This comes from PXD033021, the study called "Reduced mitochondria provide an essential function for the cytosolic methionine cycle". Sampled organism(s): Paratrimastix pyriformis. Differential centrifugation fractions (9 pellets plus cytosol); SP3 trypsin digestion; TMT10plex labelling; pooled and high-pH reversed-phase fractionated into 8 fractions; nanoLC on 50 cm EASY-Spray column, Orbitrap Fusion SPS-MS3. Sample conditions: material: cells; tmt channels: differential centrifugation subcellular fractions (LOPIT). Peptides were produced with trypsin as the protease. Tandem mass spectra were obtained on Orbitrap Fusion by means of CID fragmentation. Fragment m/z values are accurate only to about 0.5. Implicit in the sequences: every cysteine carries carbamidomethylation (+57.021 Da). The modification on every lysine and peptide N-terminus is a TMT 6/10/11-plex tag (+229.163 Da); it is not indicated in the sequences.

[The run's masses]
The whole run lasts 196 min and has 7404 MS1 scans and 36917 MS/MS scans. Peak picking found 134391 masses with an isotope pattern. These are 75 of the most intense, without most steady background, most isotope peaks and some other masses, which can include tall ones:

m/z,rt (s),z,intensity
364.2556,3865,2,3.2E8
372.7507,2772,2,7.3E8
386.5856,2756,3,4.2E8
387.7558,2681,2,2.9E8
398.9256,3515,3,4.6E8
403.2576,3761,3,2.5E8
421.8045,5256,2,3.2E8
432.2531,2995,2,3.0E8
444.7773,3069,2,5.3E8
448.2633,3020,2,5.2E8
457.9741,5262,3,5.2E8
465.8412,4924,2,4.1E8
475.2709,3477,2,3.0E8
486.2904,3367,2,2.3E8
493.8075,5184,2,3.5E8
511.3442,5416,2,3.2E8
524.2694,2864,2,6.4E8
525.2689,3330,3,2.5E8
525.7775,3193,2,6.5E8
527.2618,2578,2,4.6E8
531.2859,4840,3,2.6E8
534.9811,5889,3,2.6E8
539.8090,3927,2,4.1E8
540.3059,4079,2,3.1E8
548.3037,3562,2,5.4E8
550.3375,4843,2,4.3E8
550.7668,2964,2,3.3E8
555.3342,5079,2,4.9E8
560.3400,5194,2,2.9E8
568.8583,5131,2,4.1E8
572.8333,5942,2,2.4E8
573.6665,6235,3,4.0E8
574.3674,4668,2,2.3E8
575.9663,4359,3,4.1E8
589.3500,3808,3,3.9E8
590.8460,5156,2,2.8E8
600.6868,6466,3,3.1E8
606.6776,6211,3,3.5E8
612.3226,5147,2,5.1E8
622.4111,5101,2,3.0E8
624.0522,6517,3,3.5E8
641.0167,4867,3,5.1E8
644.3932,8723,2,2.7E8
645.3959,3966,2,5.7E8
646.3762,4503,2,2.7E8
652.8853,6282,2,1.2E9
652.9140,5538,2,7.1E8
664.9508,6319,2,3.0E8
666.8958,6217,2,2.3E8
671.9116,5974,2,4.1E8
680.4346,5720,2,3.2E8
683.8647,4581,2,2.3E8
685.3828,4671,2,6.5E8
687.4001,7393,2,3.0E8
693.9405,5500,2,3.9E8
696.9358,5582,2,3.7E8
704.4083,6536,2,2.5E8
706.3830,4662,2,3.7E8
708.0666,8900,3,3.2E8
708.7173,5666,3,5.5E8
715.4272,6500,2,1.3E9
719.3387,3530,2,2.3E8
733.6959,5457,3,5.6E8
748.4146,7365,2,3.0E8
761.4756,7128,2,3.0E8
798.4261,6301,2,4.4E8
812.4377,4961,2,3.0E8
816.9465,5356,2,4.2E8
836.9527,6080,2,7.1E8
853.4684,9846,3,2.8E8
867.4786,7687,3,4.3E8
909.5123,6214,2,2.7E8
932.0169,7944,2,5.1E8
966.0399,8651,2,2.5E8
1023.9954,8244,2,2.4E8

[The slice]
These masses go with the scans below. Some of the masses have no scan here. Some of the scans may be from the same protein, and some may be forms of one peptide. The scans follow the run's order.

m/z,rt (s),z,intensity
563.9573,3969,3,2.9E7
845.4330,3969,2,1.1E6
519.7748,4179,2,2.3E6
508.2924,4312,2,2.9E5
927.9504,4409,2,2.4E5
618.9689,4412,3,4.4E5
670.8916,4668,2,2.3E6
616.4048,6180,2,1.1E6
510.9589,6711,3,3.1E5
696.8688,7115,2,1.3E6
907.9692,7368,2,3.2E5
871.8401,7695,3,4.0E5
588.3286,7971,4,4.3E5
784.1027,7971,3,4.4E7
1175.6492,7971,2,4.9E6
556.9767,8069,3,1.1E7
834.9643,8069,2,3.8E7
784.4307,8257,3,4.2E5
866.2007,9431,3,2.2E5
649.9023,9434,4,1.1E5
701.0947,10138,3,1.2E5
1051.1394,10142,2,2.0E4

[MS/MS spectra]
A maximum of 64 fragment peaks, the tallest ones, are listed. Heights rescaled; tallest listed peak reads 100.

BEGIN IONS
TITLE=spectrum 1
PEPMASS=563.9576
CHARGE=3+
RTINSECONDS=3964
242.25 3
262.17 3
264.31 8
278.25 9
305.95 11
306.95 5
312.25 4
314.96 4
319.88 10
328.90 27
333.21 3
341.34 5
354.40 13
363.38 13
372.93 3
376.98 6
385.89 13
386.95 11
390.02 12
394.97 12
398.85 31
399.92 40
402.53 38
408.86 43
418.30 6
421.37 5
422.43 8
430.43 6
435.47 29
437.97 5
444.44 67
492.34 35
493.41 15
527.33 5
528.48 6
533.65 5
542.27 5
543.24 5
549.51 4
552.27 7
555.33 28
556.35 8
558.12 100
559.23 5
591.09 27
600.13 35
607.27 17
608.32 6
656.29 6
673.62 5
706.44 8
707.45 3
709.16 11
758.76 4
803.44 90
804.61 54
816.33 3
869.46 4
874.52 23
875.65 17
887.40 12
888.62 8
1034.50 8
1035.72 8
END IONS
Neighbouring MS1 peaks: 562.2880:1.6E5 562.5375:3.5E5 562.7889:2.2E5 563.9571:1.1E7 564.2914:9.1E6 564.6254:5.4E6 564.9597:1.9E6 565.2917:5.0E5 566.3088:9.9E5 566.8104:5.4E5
Best candidate: TSHTCAPVDFAVR
Confidence in the match: 99%
Source protein: phosphoglycerate mutase (2,3-diphosphoglycerate-independent) (iPGM, A0SNX3)
Interpreted peaks:
precursor-H2O(3+)	558.12
y(7)	803.44
b(6)(2+)	444.44
y(7)+i	804.61
b(5)(2+)	408.86
y(7)(2+)	402.53
b(9)(2+)	600.13
y(4)	492.34
b(6)-H2O(2+)	435.47
b(3)	555.33
b(9)-H2O(2+)	591.09
b(4)(2+)	328.90
y(8)	874.52
y(5)	607.27
y(4)+i	493.41
b(6)	887.40
b(11)(2+)	709.16
b(3)(2+)	278.25
b(3)+i	556.35
y(6)	706.44
y(9)	1034.50
b(2)	418.30
b(4)	656.29
y(5)+i	608.32
a(3)	527.33
y(8)(2+)	437.97
b(8)(2+)	542.27
b(6)-H2O	869.46
y(6)+i	707.45
b(5)	816.33

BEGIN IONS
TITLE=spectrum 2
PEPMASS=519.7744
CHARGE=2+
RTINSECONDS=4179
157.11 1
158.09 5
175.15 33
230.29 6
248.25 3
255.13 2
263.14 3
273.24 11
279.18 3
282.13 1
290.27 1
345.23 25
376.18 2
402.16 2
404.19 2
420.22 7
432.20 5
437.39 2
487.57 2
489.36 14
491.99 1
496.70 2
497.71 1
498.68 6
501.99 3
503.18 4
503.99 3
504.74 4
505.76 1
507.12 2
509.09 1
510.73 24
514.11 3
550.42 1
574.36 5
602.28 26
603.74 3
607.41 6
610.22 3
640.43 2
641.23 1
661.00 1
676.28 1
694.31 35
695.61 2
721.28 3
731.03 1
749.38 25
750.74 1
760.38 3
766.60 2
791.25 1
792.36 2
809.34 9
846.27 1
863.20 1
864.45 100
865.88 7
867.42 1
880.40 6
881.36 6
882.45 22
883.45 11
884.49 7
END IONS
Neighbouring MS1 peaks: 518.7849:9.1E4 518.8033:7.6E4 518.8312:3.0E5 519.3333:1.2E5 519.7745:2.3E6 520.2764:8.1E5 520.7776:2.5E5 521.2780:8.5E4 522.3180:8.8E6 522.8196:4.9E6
Best candidate: DSGLFDR
Confidence in the match: 99%
Source protein: guanylate kinase (PAPYR_2132, A0ABQ8USY2)
Interpreted peaks:
b(6)	864.45
y(6)	694.31
y(1)	175.15
b(4)	602.28
b(1)	345.23
b(5)	749.38
precursor-H2O(2+)	510.73
b(3)	489.36
y(2)-NH3	273.24
y(3)-NH3	420.22
y(5)	607.41
a(4)	574.36
b(2)	432.20
y(1)-NH3	158.09

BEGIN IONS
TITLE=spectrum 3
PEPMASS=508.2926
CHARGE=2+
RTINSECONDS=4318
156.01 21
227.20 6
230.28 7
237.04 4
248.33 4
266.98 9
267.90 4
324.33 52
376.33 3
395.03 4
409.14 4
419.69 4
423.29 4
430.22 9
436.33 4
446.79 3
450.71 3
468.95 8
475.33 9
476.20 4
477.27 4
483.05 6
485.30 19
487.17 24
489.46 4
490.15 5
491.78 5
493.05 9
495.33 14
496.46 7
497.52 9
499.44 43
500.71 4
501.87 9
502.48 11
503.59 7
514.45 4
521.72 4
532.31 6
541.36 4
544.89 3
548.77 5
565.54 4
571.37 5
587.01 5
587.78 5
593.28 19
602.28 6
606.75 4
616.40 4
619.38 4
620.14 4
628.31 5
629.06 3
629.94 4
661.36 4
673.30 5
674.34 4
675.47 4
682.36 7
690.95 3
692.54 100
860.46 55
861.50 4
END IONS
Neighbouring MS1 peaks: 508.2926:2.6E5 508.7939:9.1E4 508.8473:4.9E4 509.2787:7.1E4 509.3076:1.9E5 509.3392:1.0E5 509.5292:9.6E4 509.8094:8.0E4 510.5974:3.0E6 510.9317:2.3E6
Best candidate: SLYVPAH
Confidence in the match: 90%
Source protein: phosphoglycerate mutase (2,3-diphosphoglycerate-independent) (iPGM, A0SNX3)
Interpreted peaks:
b(4)	692.54
b(6)	860.46
y(3)	324.33
precursor-H2O(2+)	499.44
y(1)	156.01
b(3)	593.28
b(2)	430.22
y(2)	227.20
y(4)	423.29
b(6)+i	861.50

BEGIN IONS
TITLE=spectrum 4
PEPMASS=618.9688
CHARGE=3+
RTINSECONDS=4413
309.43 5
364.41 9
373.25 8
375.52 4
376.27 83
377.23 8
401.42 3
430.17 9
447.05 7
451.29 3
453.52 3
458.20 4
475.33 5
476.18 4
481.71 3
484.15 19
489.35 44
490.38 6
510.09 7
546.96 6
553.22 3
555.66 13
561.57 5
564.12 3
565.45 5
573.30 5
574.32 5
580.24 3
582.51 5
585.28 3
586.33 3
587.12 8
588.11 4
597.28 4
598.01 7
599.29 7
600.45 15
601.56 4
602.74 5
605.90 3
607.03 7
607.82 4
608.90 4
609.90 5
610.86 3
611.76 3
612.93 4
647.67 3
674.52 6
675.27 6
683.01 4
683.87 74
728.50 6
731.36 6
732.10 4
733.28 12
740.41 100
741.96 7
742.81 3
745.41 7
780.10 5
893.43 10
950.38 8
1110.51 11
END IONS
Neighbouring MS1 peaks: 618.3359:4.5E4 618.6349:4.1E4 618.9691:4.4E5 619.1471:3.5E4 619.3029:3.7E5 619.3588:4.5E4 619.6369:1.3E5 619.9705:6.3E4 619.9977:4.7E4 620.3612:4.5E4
Best candidate: DIDCCGCQQLK
Confidence in the match: 99%
Source protein: guanylate kinase (PAPYR_2132, A0ABQ8USY2)
Interpreted peaks:
b(10)(2+)	740.41
y(1)	376.27
b(9)(2+)	683.87
y(2)	489.35
y(3)-NH3	600.45
b(7)(2+)	555.66
b(4)	733.28
b(7)	1110.51
b(5)	893.43
a(2)	430.17
b(6)	950.38
y(1)+i	377.23
y(4)	745.41
y(2)+i	490.38
b(3)	573.30
b(2)	458.20
y(3)-NH3+i	601.56
y(6)(2+)	481.71

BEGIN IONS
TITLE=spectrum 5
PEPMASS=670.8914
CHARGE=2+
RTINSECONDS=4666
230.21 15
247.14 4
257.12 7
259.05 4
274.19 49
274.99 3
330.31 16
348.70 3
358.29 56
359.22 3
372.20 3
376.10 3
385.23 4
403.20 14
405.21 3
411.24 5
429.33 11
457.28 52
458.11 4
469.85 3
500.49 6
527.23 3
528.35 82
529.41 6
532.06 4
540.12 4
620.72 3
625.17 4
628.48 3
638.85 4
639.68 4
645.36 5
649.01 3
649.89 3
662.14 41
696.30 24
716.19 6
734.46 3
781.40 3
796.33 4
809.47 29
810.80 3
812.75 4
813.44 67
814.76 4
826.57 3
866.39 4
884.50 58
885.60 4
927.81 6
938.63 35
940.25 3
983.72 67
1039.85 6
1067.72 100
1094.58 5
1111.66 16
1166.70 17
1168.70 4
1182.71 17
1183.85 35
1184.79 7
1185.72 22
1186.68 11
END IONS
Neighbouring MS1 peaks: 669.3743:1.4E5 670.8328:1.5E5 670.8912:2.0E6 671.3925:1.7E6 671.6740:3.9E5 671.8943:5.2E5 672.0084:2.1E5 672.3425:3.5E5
Best candidate: QVAPALEEVR
Confidence in the match: 99%
Source protein: Adenylate kinase 8 (PAPYR_3193, A0ABQ8UR64)
Interpreted peaks:
b(8)	1067.72
b(3)	528.35
y(9)	983.72
y(7)	813.44
y(8)	884.50
b(1)	358.29
b(2)	457.28
y(2)	274.19
precursor-H2O(2+)	662.14
b(7)	938.63
b(6)	809.47
b(5)	696.30
b(9)	1166.70
a(1)	330.31
y(3)	403.20
a(2)	429.33
y(2)-NH3	257.12
b(3)+i	529.41
a(3)	500.49
y(5)	645.36
y(8)+i	885.60
b(2)+i	458.11
y(3)-H2O	385.23
y(8)-H2O	866.39
b(1)+i	359.22

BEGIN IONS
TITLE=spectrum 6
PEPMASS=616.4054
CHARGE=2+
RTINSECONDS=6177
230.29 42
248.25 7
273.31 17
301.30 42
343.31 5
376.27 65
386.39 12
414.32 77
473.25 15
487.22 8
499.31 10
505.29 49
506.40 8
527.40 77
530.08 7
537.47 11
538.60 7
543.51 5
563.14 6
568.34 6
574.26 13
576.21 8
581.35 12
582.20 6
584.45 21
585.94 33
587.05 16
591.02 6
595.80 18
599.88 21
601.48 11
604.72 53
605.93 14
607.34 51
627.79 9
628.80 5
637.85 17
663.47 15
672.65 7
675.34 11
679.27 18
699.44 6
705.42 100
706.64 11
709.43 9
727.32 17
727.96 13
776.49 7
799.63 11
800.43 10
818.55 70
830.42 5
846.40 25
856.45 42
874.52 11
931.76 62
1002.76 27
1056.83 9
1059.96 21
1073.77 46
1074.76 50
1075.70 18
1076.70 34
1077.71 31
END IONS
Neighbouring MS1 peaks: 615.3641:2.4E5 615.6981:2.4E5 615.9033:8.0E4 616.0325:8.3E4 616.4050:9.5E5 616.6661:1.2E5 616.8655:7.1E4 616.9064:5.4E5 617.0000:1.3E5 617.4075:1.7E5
Best candidate: ALLSLEK
Confidence in the match: 60%
Source protein: Protein kinase domain-containing protein (PAPYR_5306, A0ABQ8UN91), if the peptide is right
Interpreted peaks:
y(4)	705.42
b(2)	414.32
b(3)	527.40
y(5)	818.55
y(1)	376.27
y(6)	931.76
precursor-H2O(2+)	607.34
y(2)	505.29
b(1)	301.30
b(6)	856.45
a(1)	273.31
a(2)	386.39
y(3)-NH3	601.48
a(3)	499.31
b(5)-H2O	709.43
y(2)+i	506.40
a(5)	699.44

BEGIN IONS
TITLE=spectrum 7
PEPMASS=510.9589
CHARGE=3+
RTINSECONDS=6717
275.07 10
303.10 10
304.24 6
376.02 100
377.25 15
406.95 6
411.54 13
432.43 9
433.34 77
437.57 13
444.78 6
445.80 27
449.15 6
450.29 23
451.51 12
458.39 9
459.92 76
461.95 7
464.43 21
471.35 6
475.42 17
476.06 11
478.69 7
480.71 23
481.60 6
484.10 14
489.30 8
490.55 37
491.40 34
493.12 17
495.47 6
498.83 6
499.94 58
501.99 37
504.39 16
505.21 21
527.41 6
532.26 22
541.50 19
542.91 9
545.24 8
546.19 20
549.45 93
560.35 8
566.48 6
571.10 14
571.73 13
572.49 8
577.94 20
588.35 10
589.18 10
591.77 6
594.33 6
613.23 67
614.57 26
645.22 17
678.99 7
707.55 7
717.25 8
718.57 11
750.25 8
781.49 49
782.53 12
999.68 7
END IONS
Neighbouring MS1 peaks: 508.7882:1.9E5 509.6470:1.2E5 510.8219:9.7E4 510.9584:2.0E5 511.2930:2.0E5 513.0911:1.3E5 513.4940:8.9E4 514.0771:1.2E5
Best candidate: DILPLHYFAGR
Confidence in the match: 95%
Source protein: HECT domain-containing protein (PAPYR_5759, A0ABQ8UIC6)
Interpreted peaks:
y(6)(2+)	376.02
b(6)(2+)	459.92
y(5)	613.23
b(5)	781.49
y(4)	450.29
y(8)(2+)	480.71
b(7)-H2O(2+)	532.26
precursor-H2O(3+)	505.21
b(7)(2+)	541.50
b(5)+i	782.53
y(3)	303.10
y(7)(2+)	432.43
b(2)	458.39
y(6)	750.25
b(10)(2+)	678.99

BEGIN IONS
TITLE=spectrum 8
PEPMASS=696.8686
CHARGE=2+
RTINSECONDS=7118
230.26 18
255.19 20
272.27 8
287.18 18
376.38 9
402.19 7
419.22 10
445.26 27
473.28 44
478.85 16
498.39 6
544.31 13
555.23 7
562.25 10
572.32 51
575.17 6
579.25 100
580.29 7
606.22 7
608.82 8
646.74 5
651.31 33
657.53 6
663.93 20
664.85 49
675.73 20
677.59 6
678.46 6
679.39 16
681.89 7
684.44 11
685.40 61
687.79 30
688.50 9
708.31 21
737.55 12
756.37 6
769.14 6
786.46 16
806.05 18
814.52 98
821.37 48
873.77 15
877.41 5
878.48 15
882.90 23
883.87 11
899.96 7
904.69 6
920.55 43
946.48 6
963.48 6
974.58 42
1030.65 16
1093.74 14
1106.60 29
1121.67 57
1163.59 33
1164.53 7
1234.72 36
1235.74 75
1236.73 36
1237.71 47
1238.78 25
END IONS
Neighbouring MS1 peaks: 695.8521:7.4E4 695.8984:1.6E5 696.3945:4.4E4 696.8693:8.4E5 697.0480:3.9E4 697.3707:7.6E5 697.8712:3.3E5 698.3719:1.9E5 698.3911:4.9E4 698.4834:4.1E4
Best candidate: GWVLECFPR
Confidence in the match: 99%
Source protein: Adenylate kinase 8 (PAPYR_3193, A0ABQ8UR64)
Interpreted peaks:
y(4)	579.25
b(5)	814.52
b(4)	685.40
b(7)	1121.67
b(3)	572.32
y(6)	821.37
b(2)	473.28
y(7)	920.55
b(6)	974.58
precursor-H2O(2+)	687.79
y(8)	1106.60
a(2)	445.26
y(5)	708.31
y(2)-NH3	255.19
b(1)	287.18
a(5)	786.46
a(3)	544.31
y(3)	419.22
y(4)-NH3	562.25
y(2)	272.27
y(4)+i	580.29
a(6)	946.48
a(4)	657.53

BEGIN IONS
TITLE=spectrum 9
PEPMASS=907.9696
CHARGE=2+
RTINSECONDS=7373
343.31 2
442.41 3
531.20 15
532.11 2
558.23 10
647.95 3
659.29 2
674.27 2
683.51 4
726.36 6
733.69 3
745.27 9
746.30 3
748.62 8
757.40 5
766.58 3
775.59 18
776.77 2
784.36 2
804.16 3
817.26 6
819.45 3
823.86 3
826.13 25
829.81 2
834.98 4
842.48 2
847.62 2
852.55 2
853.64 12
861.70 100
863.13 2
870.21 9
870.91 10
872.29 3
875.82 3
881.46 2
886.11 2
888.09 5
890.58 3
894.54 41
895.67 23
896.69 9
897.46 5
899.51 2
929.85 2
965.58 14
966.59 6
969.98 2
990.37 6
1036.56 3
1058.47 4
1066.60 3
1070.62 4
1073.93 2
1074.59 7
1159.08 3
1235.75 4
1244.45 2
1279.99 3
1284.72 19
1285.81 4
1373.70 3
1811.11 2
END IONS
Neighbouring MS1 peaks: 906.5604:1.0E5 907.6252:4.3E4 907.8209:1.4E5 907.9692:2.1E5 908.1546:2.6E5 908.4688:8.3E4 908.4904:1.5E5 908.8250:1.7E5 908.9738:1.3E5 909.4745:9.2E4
Best candidate: LVWEPTDVDPVCR
Confidence in the match: 90%
Source protein: Protein kinase domain-containing protein (PAPYR_5306, A0ABQ8UN91)
Interpreted peaks:
b(9)	1284.72
y(4)	531.20
y(6)	745.27
b(4)	757.40
y(9)	1058.47
b(9)+i	1285.81
b(7)	1070.62
y(6)+i	746.30
y(11)	1373.70
b(2)	442.41
y(4)+i	532.11
y(7)-H2O	842.48
b(1)	343.31

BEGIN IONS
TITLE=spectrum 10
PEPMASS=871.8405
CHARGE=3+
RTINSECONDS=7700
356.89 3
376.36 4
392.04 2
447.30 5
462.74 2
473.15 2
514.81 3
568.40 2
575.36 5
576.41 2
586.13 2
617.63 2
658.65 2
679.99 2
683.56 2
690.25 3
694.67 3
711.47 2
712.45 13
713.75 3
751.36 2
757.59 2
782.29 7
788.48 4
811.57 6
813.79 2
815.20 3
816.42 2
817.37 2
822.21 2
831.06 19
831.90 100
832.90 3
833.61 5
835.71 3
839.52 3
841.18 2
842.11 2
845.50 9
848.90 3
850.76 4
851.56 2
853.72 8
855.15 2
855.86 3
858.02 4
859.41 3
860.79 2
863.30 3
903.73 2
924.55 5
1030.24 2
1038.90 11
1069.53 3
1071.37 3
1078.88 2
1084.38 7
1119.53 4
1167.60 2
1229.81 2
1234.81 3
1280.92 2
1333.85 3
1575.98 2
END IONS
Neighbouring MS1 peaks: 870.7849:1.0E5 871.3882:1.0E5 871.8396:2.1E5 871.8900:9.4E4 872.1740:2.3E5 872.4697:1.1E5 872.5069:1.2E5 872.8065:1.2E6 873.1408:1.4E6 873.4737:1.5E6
Best candidate: ENPIVAANPVVINELVHQAK
Confidence in the match: 99%
Source protein: phosphoglycerate mutase (2,3-diphosphoglycerate-independent) (iPGM, A0SNX3)
Interpreted peaks:
y(4)	712.45
b(8)	1038.90
y(13)(2+) or b(14)(2+)	845.50
b(18)(2+)	1084.38
y(5)	811.57
y(2)	447.30
y(3)	575.36
y(12)(2+)	788.48
y(1)	376.36
y(18)(2+)	1071.37
b(11)	1333.85
y(4)(2+)	356.89
b(10)	1234.81
y(9)	1280.92
y(3)+i	576.41
y(12)	1575.98
y(8)	1167.60

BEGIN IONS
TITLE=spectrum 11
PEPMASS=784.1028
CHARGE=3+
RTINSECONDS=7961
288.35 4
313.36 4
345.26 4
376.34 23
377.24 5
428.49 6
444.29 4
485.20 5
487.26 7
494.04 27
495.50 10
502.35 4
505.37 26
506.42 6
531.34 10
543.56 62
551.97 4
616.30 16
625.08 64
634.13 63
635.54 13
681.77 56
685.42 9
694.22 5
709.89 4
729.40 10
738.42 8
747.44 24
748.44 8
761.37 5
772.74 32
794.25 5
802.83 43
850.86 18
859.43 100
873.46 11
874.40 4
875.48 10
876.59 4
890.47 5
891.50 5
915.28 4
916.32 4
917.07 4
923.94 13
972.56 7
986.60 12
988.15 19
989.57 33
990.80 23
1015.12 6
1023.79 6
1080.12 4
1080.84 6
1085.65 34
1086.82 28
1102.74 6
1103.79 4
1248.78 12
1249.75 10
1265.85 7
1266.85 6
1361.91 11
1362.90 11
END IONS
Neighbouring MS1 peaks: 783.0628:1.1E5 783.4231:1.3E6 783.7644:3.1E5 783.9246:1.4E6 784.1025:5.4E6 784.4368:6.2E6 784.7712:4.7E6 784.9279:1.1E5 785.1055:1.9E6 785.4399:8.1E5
Best candidate: DVSPTSGLVYINQLEEK
Confidence in the match: 99%
Source protein: phosphoglycerate mutase (2,3-diphosphoglycerate-independent) (iPGM, A0SNX3)
Interpreted peaks:
b(14)(2+)	859.43
b(10)(2+)	625.08
b(9)(2+)	543.56
b(11)(2+)	681.77
b(13)(2+)	802.83
b(9)	1085.65
y(6)	989.57
b(9)+i	1086.82
b(8)(2+)	494.04
y(2)	505.37
y(4)	747.44
y(1)	376.34
b(16)(2+)	988.15
b(15)(2+)	923.94
b(8)	986.60
b(10)	1248.78
b(11)	1361.91
b(7)	873.46
b(11)+i	1362.90
b(5)	729.40
y(5)	875.48
b(3)	531.34
b(10)+i	1249.75
y(6)(2+)	495.50
y(4)+i	748.44
b(12)(2+)	738.42
y(8)	1265.85
y(6)-NH3	972.56
y(2)-H2O	487.26
y(2)+i	506.42
y(7)	1102.74
y(8)+i	1266.85
y(1)+i	377.24
b(1)	345.26
y(5)+i	876.59
y(7)+i	1103.79
b(2)	444.29
y(7)(2+)	551.97
b(7)+i	874.40

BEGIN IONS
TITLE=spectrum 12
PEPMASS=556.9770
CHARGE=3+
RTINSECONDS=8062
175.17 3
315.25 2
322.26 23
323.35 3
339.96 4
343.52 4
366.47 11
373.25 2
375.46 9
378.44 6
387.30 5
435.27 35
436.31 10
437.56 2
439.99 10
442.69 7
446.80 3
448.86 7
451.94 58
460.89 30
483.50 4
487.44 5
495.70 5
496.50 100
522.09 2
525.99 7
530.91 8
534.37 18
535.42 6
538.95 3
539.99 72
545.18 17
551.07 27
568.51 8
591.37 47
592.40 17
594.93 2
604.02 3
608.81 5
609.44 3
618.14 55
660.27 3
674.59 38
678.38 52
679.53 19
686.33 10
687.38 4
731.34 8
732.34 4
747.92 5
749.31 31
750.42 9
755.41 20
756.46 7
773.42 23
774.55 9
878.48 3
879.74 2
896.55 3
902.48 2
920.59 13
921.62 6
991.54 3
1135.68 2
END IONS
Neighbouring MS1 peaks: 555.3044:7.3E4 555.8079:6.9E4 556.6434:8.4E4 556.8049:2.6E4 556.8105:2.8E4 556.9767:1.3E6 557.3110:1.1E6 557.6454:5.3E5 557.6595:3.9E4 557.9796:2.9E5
Best candidate: LVDESFASGVIFR
Confidence in the match: 99%
Source protein: phosphoglycerate mutase (2,3-diphosphoglycerate-independent) (iPGM, A0SNX3)
Interpreted peaks:
b(7)(2+)	496.50
b(8)(2+)	539.99
b(6)-H2O(2+)	451.94
b(10)(2+)	618.14
y(6)	678.38
y(5)	591.37
b(11)(2+)	674.59
y(3)	435.27
y(7)	749.31
b(6)(2+)	460.89
precursor-H2O(3+)	551.07
b(5)	773.42
y(2)	322.26
b(5)-H2O	755.41
y(6)+i	679.53
y(4)	534.37
y(5)+i	592.40
b(6)	920.59
y(8)-H2O(2+)	439.99
b(4)	686.33
y(3)+i	436.31
y(7)+i	750.42
y(7)(2+)	375.46
b(5)+i	774.55
b(9)(2+)	568.51
b(8)-H2O(2+)	530.91
b(5)-H2O+i	756.46
y(8)(2+)	448.86
b(6)+i	921.62
y(4)+i	535.42
b(10)-H2O(2+)	608.81
b(12)(2+)	747.92
b(7)-H2O(2+)	487.44
b(4)+i	687.38
y(1)	175.17
b(7)	991.54
y(8)-H2O	878.48
y(8)	896.55
b(6)-H2O	902.48
a(1)	315.25
b(9)	1135.68

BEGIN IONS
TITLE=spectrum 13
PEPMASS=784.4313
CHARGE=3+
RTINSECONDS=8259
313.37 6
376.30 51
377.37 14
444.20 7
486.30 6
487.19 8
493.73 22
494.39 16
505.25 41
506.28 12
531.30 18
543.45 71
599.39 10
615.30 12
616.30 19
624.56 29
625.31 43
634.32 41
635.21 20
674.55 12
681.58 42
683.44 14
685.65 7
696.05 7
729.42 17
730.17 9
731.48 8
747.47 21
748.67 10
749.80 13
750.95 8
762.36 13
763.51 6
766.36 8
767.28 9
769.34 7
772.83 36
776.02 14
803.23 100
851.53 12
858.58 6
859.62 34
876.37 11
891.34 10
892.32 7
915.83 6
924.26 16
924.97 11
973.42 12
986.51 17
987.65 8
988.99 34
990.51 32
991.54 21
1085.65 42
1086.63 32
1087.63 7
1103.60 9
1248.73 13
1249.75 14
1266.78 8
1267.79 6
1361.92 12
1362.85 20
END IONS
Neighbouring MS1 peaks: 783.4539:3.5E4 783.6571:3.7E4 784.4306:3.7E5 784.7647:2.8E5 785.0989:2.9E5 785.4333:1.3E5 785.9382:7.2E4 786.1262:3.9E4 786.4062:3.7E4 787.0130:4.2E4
Relative to scan 11, this peptide measures about 0.99 Da heavier. Shared peaks include scan 11's b(10)(2+), b(11)(2+), b(13)(2+), b(14)(2+), b(15)(2+), y(1), y(2) and y(4).
Best candidate: DVSPTSGLVYINQ[+0.9840]LEEK
Confidence in the match: 85%
Competing matches: DVSPTSGLVYIN[+0.9840]QLEEK [15%]
Too few site-determining ions to place the modification firmly.
Source protein: phosphoglycerate mutase (2,3-diphosphoglycerate-independent) (iPGM, A0SNX3)
Interpreted peaks under the best match:
b(13)(2+)	803.23
b(9)(2+)	543.45
y(1)	376.30
b(10)(2+)	625.31
b(11)(2+)	681.58
b(9)	1085.65
y(2)	505.25
y(3)	634.32
b(14)(2+)	859.62
b(16)(2+)	988.99
y(6)	990.51
b(9)+i	1086.63
b(8)(2+)	493.73
y(4)	747.47
y(6)+i	991.54
y(3)+i	635.21
b(3)	531.30
b(8)	986.51
b(15)(2+)	924.26
y(1)+i	377.37
y(9)(2+)	683.44
b(10)	1248.73
y(2)+i	506.28
y(6)-NH3	973.42
y(9)-H2O(2+)	674.55
y(5)	876.37
y(4)+i	748.67
y(7)	1103.60
b(8)+i	987.65
y(8)	1266.78
b(2)	444.20
y(8)+i	1267.79
y(5)-H2O	858.58

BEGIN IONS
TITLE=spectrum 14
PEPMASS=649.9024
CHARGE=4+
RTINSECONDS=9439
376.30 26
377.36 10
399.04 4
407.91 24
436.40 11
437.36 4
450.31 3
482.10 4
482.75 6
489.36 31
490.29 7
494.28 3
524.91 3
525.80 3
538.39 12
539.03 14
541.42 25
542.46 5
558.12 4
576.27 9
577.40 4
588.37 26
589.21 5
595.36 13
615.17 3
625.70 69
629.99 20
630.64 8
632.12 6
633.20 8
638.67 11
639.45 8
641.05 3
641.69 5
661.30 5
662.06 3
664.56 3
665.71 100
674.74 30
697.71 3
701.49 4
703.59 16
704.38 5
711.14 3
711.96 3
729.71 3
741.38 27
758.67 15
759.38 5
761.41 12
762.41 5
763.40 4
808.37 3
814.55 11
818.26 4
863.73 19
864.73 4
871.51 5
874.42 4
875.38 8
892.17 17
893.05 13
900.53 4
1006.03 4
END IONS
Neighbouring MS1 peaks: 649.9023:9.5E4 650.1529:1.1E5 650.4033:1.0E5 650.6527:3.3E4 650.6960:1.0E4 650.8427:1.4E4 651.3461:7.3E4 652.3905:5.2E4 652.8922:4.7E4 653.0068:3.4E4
Best candidate: ALHVLEALVTAPAPIGPEVLK
Confidence in the match: 99%
Source protein: ENTH domain-containing protein (PAPYR_2659, A0ABQ8UNU1)
Interpreted peaks:
b(11)-H2O(2+)	665.71
y(10)(2+)	625.70
y(2)	489.36
b(11)(2+)	674.74
y(1)	376.30
y(3) or b(9)(2+)	588.37
y(8)(2+)	541.42
y(5)(2+)	407.91
b(10)-H2O(2+)	629.99
b(15)(2+)	863.73
b(16)(2+)	892.17
b(13)(2+)	758.67
b(8)(2+)	539.03
y(13)(2+)	761.41
y(5)	814.55
y(6)(2+)	436.40
y(2)+i	490.29
y(6)	871.51

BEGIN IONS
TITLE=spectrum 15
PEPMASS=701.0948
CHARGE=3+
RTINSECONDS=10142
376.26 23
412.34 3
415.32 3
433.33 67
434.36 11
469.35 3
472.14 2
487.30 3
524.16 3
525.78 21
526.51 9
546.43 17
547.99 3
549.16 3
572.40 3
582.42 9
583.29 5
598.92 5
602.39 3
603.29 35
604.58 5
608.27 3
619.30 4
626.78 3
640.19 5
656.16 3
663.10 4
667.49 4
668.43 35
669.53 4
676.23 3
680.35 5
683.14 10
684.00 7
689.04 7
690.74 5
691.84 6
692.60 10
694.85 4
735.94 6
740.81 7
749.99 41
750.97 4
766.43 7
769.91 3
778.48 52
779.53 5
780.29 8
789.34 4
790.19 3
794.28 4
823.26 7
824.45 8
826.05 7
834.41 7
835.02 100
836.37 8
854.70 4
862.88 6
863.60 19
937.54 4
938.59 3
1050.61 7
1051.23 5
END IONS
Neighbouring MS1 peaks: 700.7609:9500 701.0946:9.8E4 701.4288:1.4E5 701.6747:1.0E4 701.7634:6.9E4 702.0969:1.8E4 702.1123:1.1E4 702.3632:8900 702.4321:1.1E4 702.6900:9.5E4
Best candidate: EGPVVLLILDGYGIGK
Confidence in the match: 99%
Source protein: phosphoglycerate mutase (2,3-diphosphoglycerate-independent) (iPGM, A0SNX3)
Interpreted peaks:
b(14)(2+)	835.02
y(2)	433.33
b(13)(2+)	778.48
b(12)(2+)	749.99
y(4)	603.29
b(11)(2+)	668.43
y(1)	376.26
b(8)(2+)	525.78
b(15)(2+)	863.60
y(3)	546.43
y(2)+i	434.36
b(9)(2+)	582.42
y(8)(2+)	526.51
b(6)	824.45
y(5)	766.43
b(8)	1050.61
b(7)	937.54

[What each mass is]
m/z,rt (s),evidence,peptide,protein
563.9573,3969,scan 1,TSHTCAPVDFAVR,iPGM
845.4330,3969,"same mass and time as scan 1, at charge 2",TSHTCAPVDFAVR,iPGM
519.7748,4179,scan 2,DSGLFDR,guanylate kinase (A0ABQ8USY2)
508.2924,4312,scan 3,SLYVPAH,iPGM
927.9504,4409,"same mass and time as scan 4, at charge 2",DIDCCGCQQLK,guanylate kinase (A0ABQ8USY2)
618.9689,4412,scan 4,DIDCCGCQQLK,guanylate kinase (A0ABQ8USY2)
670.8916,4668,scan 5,QVAPALEEVR,Adenylate kinase 8 (A0ABQ8UR64)
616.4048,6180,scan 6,ALLSLEK (uncertain),"Protein kinase domain-containing protein (A0ABQ8UN91), if the peptide is right"
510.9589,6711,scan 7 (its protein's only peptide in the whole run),DILPLHYFAGR,HECT domain-containing protein (A0ABQ8UIC6) (rests on one peptide)
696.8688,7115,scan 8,GWVLECFPR,Adenylate kinase 8 (A0ABQ8UR64)
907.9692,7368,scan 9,LVWEPTDVDPVCR,Protein kinase domain-containing protein (A0ABQ8UN91)
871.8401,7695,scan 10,ENPIVAANPVVINELVHQAK,iPGM
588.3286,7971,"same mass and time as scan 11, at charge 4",DVSPTSGLVYINQLEEK,iPGM
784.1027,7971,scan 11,DVSPTSGLVYINQLEEK,iPGM
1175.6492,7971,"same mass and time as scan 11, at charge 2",DVSPTSGLVYINQLEEK,iPGM
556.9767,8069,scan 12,LVDESFASGVIFR,iPGM
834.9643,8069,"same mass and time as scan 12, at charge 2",LVDESFASGVIFR,iPGM
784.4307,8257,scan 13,DVSPTSGLVYINQ[+0.9840]LEEK (site uncertain),iPGM
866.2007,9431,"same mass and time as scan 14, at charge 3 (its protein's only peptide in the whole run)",ALHVLEALVTAPAPIGPEVLK,ENTH domain-containing protein (A0ABQ8UNU1) (rests on one peptide)
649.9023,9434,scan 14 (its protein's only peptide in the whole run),ALHVLEALVTAPAPIGPEVLK,ENTH domain-containing protein (A0ABQ8UNU1) (rests on one peptide)
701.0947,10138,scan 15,EGPVVLLILDGYGIGK,iPGM
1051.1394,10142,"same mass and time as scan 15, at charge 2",EGPVVLLILDGYGIGK,iPGM

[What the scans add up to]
- Scans 1, 3, 10, 11, 12, 13 and 15: 6 peptides of phosphoglycerate mutase (2,3-diphosphoglycerate-independent) (iPGM, A0SNX3). These scans cover residues 17-32, 37-56, 101-113, 174-190, 500-512 and 561-567 of its 567 residues.
- Scans 2 and 4: 2 peptides of guanylate kinase (PAPYR_2132, A0ABQ8USY2). These scans cover residues 138-148 and 198-204 of its 229 residues.
- Scans 5 and 8: 2 peptides of Adenylate kinase 8 (PAPYR_3193, A0ABQ8UR64). These scans cover residues 137-145 and 420-429 of its 486 residues.